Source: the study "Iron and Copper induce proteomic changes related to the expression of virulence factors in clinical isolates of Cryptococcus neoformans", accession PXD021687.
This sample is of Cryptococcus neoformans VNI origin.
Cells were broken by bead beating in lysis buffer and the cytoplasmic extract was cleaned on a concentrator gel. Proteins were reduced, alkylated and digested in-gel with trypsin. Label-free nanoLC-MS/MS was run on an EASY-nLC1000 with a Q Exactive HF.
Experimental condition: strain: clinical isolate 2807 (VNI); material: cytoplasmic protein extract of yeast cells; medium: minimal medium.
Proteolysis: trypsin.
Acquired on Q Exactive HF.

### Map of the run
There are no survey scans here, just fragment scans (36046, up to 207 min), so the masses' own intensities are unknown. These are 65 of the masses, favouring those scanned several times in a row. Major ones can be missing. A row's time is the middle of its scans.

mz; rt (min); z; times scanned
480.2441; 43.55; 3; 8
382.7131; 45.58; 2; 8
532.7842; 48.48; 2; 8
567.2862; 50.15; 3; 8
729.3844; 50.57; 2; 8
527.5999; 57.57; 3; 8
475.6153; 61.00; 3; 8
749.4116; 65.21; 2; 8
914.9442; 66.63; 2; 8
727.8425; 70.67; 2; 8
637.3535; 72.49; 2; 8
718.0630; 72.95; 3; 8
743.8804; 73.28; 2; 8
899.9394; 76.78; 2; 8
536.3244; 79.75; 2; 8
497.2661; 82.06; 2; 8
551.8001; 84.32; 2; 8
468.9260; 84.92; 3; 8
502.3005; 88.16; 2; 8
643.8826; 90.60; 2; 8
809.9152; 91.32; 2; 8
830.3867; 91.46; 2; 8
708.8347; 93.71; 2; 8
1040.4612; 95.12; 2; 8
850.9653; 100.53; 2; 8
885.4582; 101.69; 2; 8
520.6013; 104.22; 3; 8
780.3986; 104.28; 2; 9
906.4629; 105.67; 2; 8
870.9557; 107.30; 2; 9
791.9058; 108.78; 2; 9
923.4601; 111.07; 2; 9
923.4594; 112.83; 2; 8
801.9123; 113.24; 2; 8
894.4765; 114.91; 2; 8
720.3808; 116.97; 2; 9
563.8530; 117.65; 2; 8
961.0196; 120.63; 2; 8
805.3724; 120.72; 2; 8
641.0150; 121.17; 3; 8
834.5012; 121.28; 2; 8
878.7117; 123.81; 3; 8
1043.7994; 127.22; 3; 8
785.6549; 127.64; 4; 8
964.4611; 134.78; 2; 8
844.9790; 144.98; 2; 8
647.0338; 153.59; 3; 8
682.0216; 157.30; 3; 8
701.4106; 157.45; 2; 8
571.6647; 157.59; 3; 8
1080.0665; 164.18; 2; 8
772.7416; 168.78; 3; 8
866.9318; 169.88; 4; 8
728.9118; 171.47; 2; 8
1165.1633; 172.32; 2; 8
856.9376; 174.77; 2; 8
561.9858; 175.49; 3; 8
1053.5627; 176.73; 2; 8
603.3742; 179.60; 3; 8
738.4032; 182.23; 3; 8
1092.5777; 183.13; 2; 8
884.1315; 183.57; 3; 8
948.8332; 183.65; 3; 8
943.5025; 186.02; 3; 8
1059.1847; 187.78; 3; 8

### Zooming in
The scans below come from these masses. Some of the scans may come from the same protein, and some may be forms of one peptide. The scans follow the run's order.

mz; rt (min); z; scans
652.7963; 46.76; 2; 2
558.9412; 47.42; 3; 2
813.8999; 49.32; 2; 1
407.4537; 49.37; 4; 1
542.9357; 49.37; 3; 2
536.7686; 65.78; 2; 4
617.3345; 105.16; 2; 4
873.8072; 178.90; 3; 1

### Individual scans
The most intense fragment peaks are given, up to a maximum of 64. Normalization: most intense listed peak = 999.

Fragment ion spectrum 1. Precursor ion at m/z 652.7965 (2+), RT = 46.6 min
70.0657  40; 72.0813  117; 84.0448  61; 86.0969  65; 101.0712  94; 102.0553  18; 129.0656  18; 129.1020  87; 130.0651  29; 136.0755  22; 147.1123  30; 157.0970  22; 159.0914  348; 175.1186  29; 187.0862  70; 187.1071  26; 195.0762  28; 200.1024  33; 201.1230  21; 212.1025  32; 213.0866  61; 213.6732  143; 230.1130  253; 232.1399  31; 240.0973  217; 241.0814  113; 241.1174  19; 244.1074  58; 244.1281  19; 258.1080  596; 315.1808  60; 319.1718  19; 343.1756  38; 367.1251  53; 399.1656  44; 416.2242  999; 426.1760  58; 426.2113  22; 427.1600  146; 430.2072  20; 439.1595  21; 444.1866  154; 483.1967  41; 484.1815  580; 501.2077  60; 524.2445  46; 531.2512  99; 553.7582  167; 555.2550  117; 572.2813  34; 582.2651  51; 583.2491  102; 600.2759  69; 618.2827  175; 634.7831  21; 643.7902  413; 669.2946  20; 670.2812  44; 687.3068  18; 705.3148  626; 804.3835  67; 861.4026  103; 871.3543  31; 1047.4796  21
What it could be:
- QEWGVSSDPSGR - confident
Peak identities: immonium P (70.07); immonium V (72.08); immonium E-H2O (84.04); a1 (101.07); immonium E (102.06); GV-CO internal (129.10); GV internal (157.10); immonium W (159.09); y1 (175.12); VS internal (187.11); DP internal (213.09); a2 (230.11); y2 (232.14); b2-H2O (240.10); b2-NH3 (241.08); WG internal (244.11); GVS internal (244.13); b2 (258.11); y3 (319.17); WGV internal (343.18); y4 (416.22); b3-H2O (426.18); b3-NH3 (427.16); WGVS internal (430.21); b3 (444.19); b4-H2O (483.20); b4-NH3 (484.18); b4 (501.21); y10 2+ (524.24); y5 (531.25); a5 (572.28); b5-H2O (582.27); b5-NH3 (583.25); b5 (600.28); y6 (618.28); precursor-H2O 2+ (643.79); b6-H2O (669.29); b6-NH3 (670.28); b6 (687.31); y7 (705.31); y8 (804.38); y9 (861.40); b8-H2O (871.35); y10 (1047.48)

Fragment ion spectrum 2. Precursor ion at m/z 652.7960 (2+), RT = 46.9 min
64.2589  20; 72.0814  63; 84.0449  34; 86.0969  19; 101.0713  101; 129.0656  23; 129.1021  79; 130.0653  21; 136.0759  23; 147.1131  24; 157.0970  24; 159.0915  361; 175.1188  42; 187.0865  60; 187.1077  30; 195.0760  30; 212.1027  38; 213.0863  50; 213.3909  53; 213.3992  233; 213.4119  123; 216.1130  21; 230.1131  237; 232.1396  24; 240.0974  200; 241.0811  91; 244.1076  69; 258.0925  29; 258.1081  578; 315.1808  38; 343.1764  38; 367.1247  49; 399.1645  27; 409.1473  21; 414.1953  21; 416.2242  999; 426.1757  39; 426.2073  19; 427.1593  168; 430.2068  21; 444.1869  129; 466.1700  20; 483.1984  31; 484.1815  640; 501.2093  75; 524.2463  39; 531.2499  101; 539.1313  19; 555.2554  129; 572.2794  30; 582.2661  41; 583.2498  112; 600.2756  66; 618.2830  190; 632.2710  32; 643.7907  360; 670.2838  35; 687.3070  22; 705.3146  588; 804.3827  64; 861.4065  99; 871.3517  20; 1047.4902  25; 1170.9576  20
Same precursor as scan 1 and at about the same time. The peaks in common include that scan's y4, y5, y6, y7, y8, y9, y10 and y10 2+.
What it could be:
- QEWGVSSDPSGR - confident
Peak identities: immonium V (72.08); immonium E-H2O (84.04); a1 (101.07); GV-CO internal (129.10); GV internal (157.10); immonium W (159.09); y1 (175.12); VS internal (187.11); DP internal (213.09); WG-CO internal (216.11); a2 (230.11); y2 (232.14); b2-H2O (240.10); b2-NH3 (241.08); WG internal (244.11); b2 (258.11); WGV internal (343.18); y4 (416.22); b3-H2O (426.18); b3-NH3 (427.16); WGVS internal (430.21); b3 (444.19); b4-H2O (483.20); b4-NH3 (484.18); b4 (501.21); y10 2+ (524.25); y5 (531.25); a5 (572.28); b5-H2O (582.27); b5-NH3 (583.25); b5 (600.28); y6 (618.28); precursor-H2O 2+ (643.79); b6-NH3 (670.28); b6 (687.31); y7 (705.31); y8 (804.38); y9 (861.41); b8-H2O (871.35); y10 (1047.49)

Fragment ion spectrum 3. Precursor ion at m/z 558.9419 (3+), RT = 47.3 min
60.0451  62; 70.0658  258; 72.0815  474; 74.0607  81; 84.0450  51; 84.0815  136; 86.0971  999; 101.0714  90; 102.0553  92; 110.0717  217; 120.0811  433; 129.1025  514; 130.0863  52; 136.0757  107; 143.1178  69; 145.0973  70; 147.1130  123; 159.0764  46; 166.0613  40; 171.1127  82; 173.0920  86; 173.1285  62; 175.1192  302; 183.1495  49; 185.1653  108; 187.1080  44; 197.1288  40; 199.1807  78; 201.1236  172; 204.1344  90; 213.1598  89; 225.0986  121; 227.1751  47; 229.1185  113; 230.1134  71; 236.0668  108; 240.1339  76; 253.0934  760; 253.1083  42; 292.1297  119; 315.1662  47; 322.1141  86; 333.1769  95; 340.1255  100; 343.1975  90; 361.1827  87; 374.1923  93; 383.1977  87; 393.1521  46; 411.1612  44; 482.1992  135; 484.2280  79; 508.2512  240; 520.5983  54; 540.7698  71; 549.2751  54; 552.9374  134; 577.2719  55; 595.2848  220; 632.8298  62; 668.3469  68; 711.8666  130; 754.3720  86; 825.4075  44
What it could be:
- DHSAAIISDEKFADR - confident
Peak identities: immonium S (60.05); immonium E-H2O (84.05); immonium K-NH3 (84.08); immonium L/I (86.10); immonium E (102.06); immonium H (110.07); immonium F (120.08); SA internal (159.08); IS-CO internal (173.13); y1 (175.12); II-CO internal (199.18); IS internal (201.12); a2 (225.10); II internal (227.18); SAA internal (230.11); b2 (253.09); b3-H2O (322.11); b3 (340.13); SAAI internal (343.20); y3 (361.18); y6-H2O 2+ (374.19); y6 2+ (383.20); b4-H2O (393.15); b4 (411.16); b5 (482.20); y8 2+ (484.23); y4 (508.25); y14 3+ (520.60); y9 2+ (540.77); precursor-H2O 3+ (552.94); b6-H2O (577.27); b6 (595.28); y11 2+ (632.83); y12 2+ (668.35); y13 2+ (711.87)

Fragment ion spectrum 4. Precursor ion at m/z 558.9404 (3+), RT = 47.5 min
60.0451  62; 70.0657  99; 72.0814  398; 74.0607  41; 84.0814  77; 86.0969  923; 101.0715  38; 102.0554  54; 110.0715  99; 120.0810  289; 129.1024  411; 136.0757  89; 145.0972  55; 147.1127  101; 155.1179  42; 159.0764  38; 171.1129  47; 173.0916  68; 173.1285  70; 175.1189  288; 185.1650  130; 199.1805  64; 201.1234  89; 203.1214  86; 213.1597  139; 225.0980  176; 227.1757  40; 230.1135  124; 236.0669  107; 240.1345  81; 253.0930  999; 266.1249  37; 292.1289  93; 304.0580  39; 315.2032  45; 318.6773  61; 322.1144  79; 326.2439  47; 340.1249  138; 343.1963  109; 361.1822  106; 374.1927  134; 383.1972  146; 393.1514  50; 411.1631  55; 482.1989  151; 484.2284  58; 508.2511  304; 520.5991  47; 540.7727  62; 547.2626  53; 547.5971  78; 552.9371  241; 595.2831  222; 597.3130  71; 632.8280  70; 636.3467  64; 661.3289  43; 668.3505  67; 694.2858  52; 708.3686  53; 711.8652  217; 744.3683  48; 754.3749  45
Same precursor as scan 3 and at about the same time. The peaks in common include that scan's y4, y6 2+, y8 2+, y9 2+, y11 2+, y12 2+, y13 2+ and y14 3+.
What it could be:
- DHSAAIISDEKFADR - confident
Peak identities: immonium S (60.05); immonium K-NH3 (84.08); immonium L/I (86.10); immonium E (102.06); immonium H (110.07); immonium F (120.08); SA internal (159.08); IS-CO internal (173.13); y1 (175.12); II-CO internal (199.18); IS internal (201.12); a2 (225.10); II internal (227.18); SAA internal (230.11); b2 (253.09); y5 2+ (318.68); b3-H2O (322.11); b3 (340.12); SAAI internal (343.20); y3 (361.18); y6-H2O 2+ (374.19); y6 2+ (383.20); b4-H2O (393.15); b4 (411.16); b5 (482.20); y8 2+ (484.23); y4 (508.25); y14 3+ (520.60); y9 2+ (540.77); precursor-H2O 3+ (552.94); b6 (595.28); y10 2+ (597.31); y11 2+ (632.83); y5 (636.35); y12 2+ (668.35); b7 (708.37); y13 2+ (711.87)

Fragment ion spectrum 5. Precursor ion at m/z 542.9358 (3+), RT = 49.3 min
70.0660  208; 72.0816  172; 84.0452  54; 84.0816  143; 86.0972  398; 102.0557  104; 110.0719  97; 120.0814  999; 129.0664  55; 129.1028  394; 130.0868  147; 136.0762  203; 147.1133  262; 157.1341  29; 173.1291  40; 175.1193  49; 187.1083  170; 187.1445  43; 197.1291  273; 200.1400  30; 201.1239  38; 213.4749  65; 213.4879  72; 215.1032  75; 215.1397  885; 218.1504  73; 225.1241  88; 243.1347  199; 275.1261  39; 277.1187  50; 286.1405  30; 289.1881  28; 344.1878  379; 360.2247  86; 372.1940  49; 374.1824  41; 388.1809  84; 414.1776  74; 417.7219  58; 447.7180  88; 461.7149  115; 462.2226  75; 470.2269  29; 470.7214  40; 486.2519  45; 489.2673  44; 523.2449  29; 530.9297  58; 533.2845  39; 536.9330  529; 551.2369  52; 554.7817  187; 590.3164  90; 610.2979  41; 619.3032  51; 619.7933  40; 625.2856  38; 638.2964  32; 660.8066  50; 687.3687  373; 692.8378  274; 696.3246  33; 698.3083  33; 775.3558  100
What it could be:
- EIFEHHFPTEAAAK - confident
Peak identities: immonium P (70.07); immonium E-H2O (84.05); immonium K-NH3 (84.08); immonium L/I (86.10); a1 (102.06); immonium H (110.07); immonium F (120.08); y1-H2O (129.10); y1-NH3 (130.09); y1 (147.11); y2-H2O (200.14); y2-NH3 (201.12); a2 (215.14); y2 (218.15); b2-H2O (225.12); b2 (243.13); HH internal (275.13); FE internal (277.12); y3 (289.19); y7 2+ (344.19); y4 (360.22); b3-H2O (372.19); b6-H2O 2+ (388.18); FEH internal (414.18); y8 2+ (417.72); b7-H2O 2+ (461.71); PTEAA internal (470.23); b7 2+ (470.72); y9 2+ (486.25); y5 (489.27); precursor-H2O 3+ (536.93); FEHH internal (551.24); y10 2+ (554.78); y6 (590.32); y11-H2O 2+ (610.30); y11 2+ (619.30); b10-H2O 2+ (625.29); b5-H2O (638.30); b11-H2O 2+ (660.81); y7 (687.37); y12 2+ (692.84); b12-H2O 2+ (696.32); b6-H2O (775.36)

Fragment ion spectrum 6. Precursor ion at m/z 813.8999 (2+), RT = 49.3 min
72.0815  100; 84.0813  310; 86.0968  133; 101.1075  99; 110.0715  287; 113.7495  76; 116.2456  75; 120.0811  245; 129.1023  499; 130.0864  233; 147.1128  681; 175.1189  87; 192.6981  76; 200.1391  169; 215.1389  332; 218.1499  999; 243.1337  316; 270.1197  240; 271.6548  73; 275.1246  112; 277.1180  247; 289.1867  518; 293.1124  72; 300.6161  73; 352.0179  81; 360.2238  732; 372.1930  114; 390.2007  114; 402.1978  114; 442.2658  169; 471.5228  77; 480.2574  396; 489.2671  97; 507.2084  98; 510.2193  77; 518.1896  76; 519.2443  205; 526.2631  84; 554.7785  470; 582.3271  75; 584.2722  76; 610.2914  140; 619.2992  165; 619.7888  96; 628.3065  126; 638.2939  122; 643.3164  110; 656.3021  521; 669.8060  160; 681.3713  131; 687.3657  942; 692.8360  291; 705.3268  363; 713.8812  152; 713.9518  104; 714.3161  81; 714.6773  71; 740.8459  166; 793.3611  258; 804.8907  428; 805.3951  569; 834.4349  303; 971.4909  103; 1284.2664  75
The same neutral mass as scan 5, at another charge and at about the same time. Shared peaks include that scan's y2, y3, y4, y5, y7, y10 2+, y11 2+ and y12 2+.
What it could be:
- EIFEHHFPTEAAAK - confident
Peak identities: immonium K-NH3 (84.08); immonium L/I (86.10); immonium K (101.11); immonium H (110.07); immonium F (120.08); y1-H2O (129.10); y1-NH3 (130.09); y1 (147.11); y2-H2O (200.14); a2 (215.14); y2 (218.15); b2 (243.13); HH internal (275.12); FE internal (277.12); y3 (289.19); y4 (360.22); b3-H2O (372.19); b3 (390.20); y5 (489.27); b4 (519.24); y10 2+ (554.78); y11-H2O 2+ (610.29); y11 2+ (619.30); a5 (628.31); b5-H2O (638.29); b5 (656.30); b11 2+ (669.81); y7 (687.37); y12 2+ (692.84); b12 2+ (705.33); b13 2+ (740.85); b6 (793.36); precursor-H2O 2+ (804.89); precursor-H2O 2+ isotope (805.40); y8 (834.43); y9 (971.49)

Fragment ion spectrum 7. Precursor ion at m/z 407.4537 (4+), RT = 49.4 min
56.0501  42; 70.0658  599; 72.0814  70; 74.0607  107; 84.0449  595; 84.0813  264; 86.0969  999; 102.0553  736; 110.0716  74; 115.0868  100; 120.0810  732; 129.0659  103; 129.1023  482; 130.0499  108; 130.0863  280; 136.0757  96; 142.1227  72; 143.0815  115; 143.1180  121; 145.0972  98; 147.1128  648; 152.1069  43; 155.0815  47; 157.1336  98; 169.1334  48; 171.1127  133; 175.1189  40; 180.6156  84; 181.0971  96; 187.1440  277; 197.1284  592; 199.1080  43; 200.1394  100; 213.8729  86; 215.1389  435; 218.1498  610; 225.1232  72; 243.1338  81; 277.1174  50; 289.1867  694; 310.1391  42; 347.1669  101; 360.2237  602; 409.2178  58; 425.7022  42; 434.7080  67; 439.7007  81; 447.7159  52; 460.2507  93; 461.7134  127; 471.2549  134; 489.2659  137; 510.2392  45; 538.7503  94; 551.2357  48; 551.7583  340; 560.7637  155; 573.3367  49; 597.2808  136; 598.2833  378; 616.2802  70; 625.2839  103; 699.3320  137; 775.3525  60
Same neutral mass as scan 5, in a different charge state and at about the same time. Recurring here: scan 5's b2, y1, y2, y3, y4 and y5.
What it could be:
- EIFEHHFPTEAAAK - probable
Peak identities: immonium P (70.07); y1 2+ (74.06); immonium E-H2O (84.04); immonium K-NH3 (84.08); immonium L/I (86.10); a1 (102.06); immonium H (110.07); AA-CO internal (115.09); immonium F (120.08); y1-H2O (129.10); y1-NH3 (130.09); AA internal (143.08); y3 2+ (145.10); y1 (147.11); PT-CO internal (171.11); y4 2+ (180.62); PT-H2O internal (181.10); PT internal (199.11); y2-H2O (200.14); a2 (215.14); y2 (218.15); b2-H2O (225.12); b2 (243.13); FE internal (277.12); y3 (289.19); y4 (360.22); b7-H2O 2+ (461.71); y5-H2O (471.25); y5 (489.27); b8-H2O 2+ (510.24); FEHH internal (551.24); b9-H2O 2+ (560.76); b10-H2O 2+ (625.28); b6-H2O (775.35)

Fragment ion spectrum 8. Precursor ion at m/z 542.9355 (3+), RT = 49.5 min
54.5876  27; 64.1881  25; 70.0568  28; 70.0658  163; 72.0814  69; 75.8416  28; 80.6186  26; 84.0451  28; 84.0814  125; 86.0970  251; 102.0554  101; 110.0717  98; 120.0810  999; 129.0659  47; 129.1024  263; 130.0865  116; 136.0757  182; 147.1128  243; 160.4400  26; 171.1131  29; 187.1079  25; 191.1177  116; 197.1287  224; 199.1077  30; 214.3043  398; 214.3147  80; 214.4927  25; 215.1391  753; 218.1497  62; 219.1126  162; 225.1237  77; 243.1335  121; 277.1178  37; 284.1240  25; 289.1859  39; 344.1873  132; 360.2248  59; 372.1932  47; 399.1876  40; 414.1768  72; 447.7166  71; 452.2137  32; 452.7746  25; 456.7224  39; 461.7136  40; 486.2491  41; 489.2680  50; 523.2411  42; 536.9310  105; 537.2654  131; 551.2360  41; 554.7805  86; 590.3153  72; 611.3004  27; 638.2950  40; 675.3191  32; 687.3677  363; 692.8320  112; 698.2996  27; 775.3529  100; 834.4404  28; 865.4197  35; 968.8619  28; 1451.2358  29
The same neutral mass as scan 6, at another charge and at about the same time. Recurring here: scan 6's y2, y3, y4, y5, y7, y8, y10 2+ and y12 2+.
What it could be:
- EIFEHHFPTEAAAK - confident
Peak identities: immonium P (70.07); immonium E-H2O (84.05); immonium K-NH3 (84.08); immonium L/I (86.10); a1 (102.06); immonium H (110.07); immonium F (120.08); y1-H2O (129.10); y1-NH3 (130.09); y1 (147.11); PT-CO internal (171.11); PT internal (199.11); a2 (215.14); y2 (218.15); b2-H2O (225.12); b2 (243.13); FE internal (277.12); y3 (289.19); y7 2+ (344.19); y4 (360.22); b3-H2O (372.19); PTEA internal (399.19); FEH internal (414.18); b7-H2O 2+ (461.71); y9 2+ (486.25); y5 (489.27); precursor-H2O 3+ (536.93); precursor-NH3 3+ (537.27); FEHH internal (551.24); y10 2+ (554.78); y6 (590.32); b5-H2O (638.30); y7 (687.37); y12 2+ (692.83); b6-H2O (775.35); y8 (834.44)

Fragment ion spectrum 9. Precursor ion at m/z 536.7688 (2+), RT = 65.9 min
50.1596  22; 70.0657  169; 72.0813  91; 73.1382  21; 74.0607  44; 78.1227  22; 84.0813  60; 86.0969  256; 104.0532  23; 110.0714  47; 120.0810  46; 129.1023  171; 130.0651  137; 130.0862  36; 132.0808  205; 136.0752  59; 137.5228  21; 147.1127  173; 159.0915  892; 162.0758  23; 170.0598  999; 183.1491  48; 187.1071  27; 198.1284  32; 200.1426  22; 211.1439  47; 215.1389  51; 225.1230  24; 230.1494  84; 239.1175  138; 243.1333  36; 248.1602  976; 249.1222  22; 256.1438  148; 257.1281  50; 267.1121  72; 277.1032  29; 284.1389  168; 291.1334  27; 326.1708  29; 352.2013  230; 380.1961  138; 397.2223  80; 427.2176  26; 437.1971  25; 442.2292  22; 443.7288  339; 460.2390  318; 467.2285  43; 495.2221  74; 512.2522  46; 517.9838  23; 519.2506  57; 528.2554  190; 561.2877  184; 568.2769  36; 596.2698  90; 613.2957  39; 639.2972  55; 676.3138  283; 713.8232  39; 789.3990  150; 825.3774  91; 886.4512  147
What it could be:
- WPLDTPDTK - confident
Peak identities: immonium P (70.07); immonium T (74.06); immonium K-NH3 (84.08); immonium L/I (86.10); y1-H2O (129.10); y1-NH3 (130.09); y1 (147.11); immonium W (159.09); PL-CO internal (183.15); PL internal (211.14); y2-H2O (230.15); y2 (248.16); a2 (256.14); b2 (284.14); PLD internal (326.17); b3 (397.22); PLDT internal (427.22); y4-H2O (442.23); y8 2+ (443.73); y4 (460.24); b4 (512.25); precursor-NH3 2+ (528.26); y5 (561.29); b5 (613.30); PLDTPD internal (639.30); y6 (676.31); y7 (789.40); b7 (825.38); y8 (886.45)

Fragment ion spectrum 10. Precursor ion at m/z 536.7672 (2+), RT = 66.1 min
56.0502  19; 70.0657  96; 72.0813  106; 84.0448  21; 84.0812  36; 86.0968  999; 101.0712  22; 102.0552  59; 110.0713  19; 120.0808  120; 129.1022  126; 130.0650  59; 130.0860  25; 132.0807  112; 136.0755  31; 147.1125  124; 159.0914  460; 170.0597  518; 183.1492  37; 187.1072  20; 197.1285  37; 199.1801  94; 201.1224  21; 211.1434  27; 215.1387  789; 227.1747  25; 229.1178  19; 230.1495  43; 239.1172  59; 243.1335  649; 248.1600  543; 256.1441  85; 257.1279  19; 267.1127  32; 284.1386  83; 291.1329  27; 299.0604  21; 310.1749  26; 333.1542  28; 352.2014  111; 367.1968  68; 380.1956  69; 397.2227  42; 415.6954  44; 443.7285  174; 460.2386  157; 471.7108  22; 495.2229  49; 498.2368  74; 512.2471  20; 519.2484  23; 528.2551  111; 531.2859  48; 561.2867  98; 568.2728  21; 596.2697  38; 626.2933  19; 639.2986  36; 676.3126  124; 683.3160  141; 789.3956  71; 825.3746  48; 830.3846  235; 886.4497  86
Same precursor as scan 9 and at about the same time. The peaks in common include scan 9's y1, y2, y4, y5, y6, y7, y8 and y8 2+.
What it could be:
- WPLDTPDTK - confident
Peak identities: immonium P (70.07); immonium K-NH3 (84.08); immonium L/I (86.10); y1-H2O (129.10); y1-NH3 (130.09); y1 (147.11); immonium W (159.09); PL-CO internal (183.15); LD-CO internal (201.12); PL internal (211.14); LD internal (229.12); y2-H2O (230.15); y2 (248.16); a2 (256.14); b2 (284.14); b3 (397.22); y8 2+ (443.73); y4 (460.24); b4 (512.25); precursor-NH3 2+ (528.26); y5 (561.29); PLDTPD internal (639.30); y6 (676.31); y7 (789.40); b7 (825.37); y8 (886.45)

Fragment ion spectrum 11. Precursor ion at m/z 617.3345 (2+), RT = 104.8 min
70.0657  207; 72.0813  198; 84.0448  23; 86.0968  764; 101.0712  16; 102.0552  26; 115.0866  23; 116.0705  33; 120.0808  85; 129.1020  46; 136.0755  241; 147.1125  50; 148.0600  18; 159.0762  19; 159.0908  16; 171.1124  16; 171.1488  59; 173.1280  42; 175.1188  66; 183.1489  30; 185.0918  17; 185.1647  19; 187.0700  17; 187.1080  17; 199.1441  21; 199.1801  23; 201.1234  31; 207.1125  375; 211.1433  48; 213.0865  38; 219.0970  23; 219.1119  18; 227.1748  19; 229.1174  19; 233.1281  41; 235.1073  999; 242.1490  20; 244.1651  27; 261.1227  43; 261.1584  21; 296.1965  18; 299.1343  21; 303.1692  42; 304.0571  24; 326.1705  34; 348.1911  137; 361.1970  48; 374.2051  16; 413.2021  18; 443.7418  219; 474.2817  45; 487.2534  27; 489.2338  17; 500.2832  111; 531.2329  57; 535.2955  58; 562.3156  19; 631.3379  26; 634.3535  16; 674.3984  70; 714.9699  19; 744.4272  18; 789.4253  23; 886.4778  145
What it could be:
- AYLPDSILWR - confident
Peak identities: immonium P (70.07); immonium L/I (86.10); immonium Y (136.08); immonium W (159.09); SI-CO internal (173.13); y1 (175.12); LP-CO internal (183.15); PD-CO internal (185.09); IL-CO internal (199.18); SI internal (201.12); a2 (207.11); LP internal (211.14); PD internal (213.09); IL internal (227.17); b2 (235.11); LPD internal (326.17); b3 (348.19); y2 (361.20); YLP internal (374.21); LPDS internal (413.20); y7 2+ (443.74); y3 (474.28); YLPD internal (489.23); y8 2+ (500.28); y5 (674.40); y6 (789.43); y7 (886.48)

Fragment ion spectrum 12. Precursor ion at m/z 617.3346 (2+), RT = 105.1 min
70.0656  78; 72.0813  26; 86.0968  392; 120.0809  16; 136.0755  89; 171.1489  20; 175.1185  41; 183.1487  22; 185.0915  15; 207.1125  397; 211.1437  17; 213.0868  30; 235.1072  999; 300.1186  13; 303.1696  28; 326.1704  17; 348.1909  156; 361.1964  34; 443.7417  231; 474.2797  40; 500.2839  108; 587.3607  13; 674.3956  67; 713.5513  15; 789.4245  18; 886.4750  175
Same precursor as scan 11 and at about the same time. Shared peaks include that scan's y1, y2, y3, y5, y6, y7, y7 2+ and y8 2+.
What it could be:
- AYLPDSILWR - confident
Peak identities: immonium P (70.07); immonium L/I (86.10); immonium Y (136.08); y1 (175.12); LP-CO internal (183.15); PD-CO internal (185.09); a2 (207.11); LP internal (211.14); PD internal (213.09); b2 (235.11); PDS internal (300.12); LPD internal (326.17); b3 (348.19); y2 (361.20); y7 2+ (443.74); y3 (474.28); y8 2+ (500.28); y4 (587.36); y5 (674.40); y6 (789.42); y7 (886.48)

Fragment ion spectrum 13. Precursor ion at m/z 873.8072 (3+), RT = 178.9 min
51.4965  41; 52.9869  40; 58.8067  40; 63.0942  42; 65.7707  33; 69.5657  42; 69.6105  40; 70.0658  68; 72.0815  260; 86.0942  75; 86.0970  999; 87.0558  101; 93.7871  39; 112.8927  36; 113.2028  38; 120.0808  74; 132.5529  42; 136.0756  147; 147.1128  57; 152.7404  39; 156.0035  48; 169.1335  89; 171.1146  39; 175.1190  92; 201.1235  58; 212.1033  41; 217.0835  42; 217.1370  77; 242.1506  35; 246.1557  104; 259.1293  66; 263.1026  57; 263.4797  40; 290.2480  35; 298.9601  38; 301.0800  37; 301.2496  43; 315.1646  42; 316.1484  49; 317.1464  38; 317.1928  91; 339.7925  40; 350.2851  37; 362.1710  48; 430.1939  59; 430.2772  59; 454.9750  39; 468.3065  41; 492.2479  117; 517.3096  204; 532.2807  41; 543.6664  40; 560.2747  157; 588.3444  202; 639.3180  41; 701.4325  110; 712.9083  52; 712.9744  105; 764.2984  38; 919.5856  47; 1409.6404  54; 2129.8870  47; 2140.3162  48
What it could be:
- LMSEVPYGVLLSGGLDSSLIASIAAR - probable
Peak identities: immonium P (70.07); immonium V (72.08); immonium L/I (86.10); immonium Y (136.08); GL internal (171.11); y1 (175.12); LS internal (201.12); SE internal (217.08); a2 (217.14); y2 (246.16); LSGG internal (315.16); SEV internal (316.15); y3 (317.19); y4 (430.28); y5 (517.31); a5 (532.28); b5 (560.27); y6 (588.34); b6-H2O (639.32); y7 (701.43)

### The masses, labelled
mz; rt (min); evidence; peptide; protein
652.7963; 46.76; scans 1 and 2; QEWGVSSDPSGR; asparagine synthase (glutamine-hydrolyzing) (J9VX68)
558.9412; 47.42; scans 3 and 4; DHSAAIISDEKFADR; asparagine synthase (glutamine-hydrolyzing) (J9VX68)
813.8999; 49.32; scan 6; EIFEHHFPTEAAAK; asparagine synthase (glutamine-hydrolyzing) (J9VX68)
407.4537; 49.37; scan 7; EIFEHHFPTEAAAK; asparagine synthase (glutamine-hydrolyzing) (J9VX68)
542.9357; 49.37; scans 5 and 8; EIFEHHFPTEAAAK; asparagine synthase (glutamine-hydrolyzing) (J9VX68)
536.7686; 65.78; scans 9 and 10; WPLDTPDTK; asparagine synthase (glutamine-hydrolyzing) (J9VX68)
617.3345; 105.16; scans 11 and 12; AYLPDSILWR; asparagine synthase (glutamine-hydrolyzing) (J9VX68)
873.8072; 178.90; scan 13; LMSEVPYGVLLSGGLDSSLIASIAAR; asparagine synthase (glutamine-hydrolyzing) (J9VX68)

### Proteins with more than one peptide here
- Scans 1, 2, 3, 4, 5, 6, 7, 8, 9, 10, 11, 12 and 13: 6 peptides of asparagine synthase (glutamine-hydrolyzing) (CNAG_05425, J9VX68). These scans cover residues 231-256, 482-491, 510-524, 528-536, 543-556 and 565-576 of its 592 residues.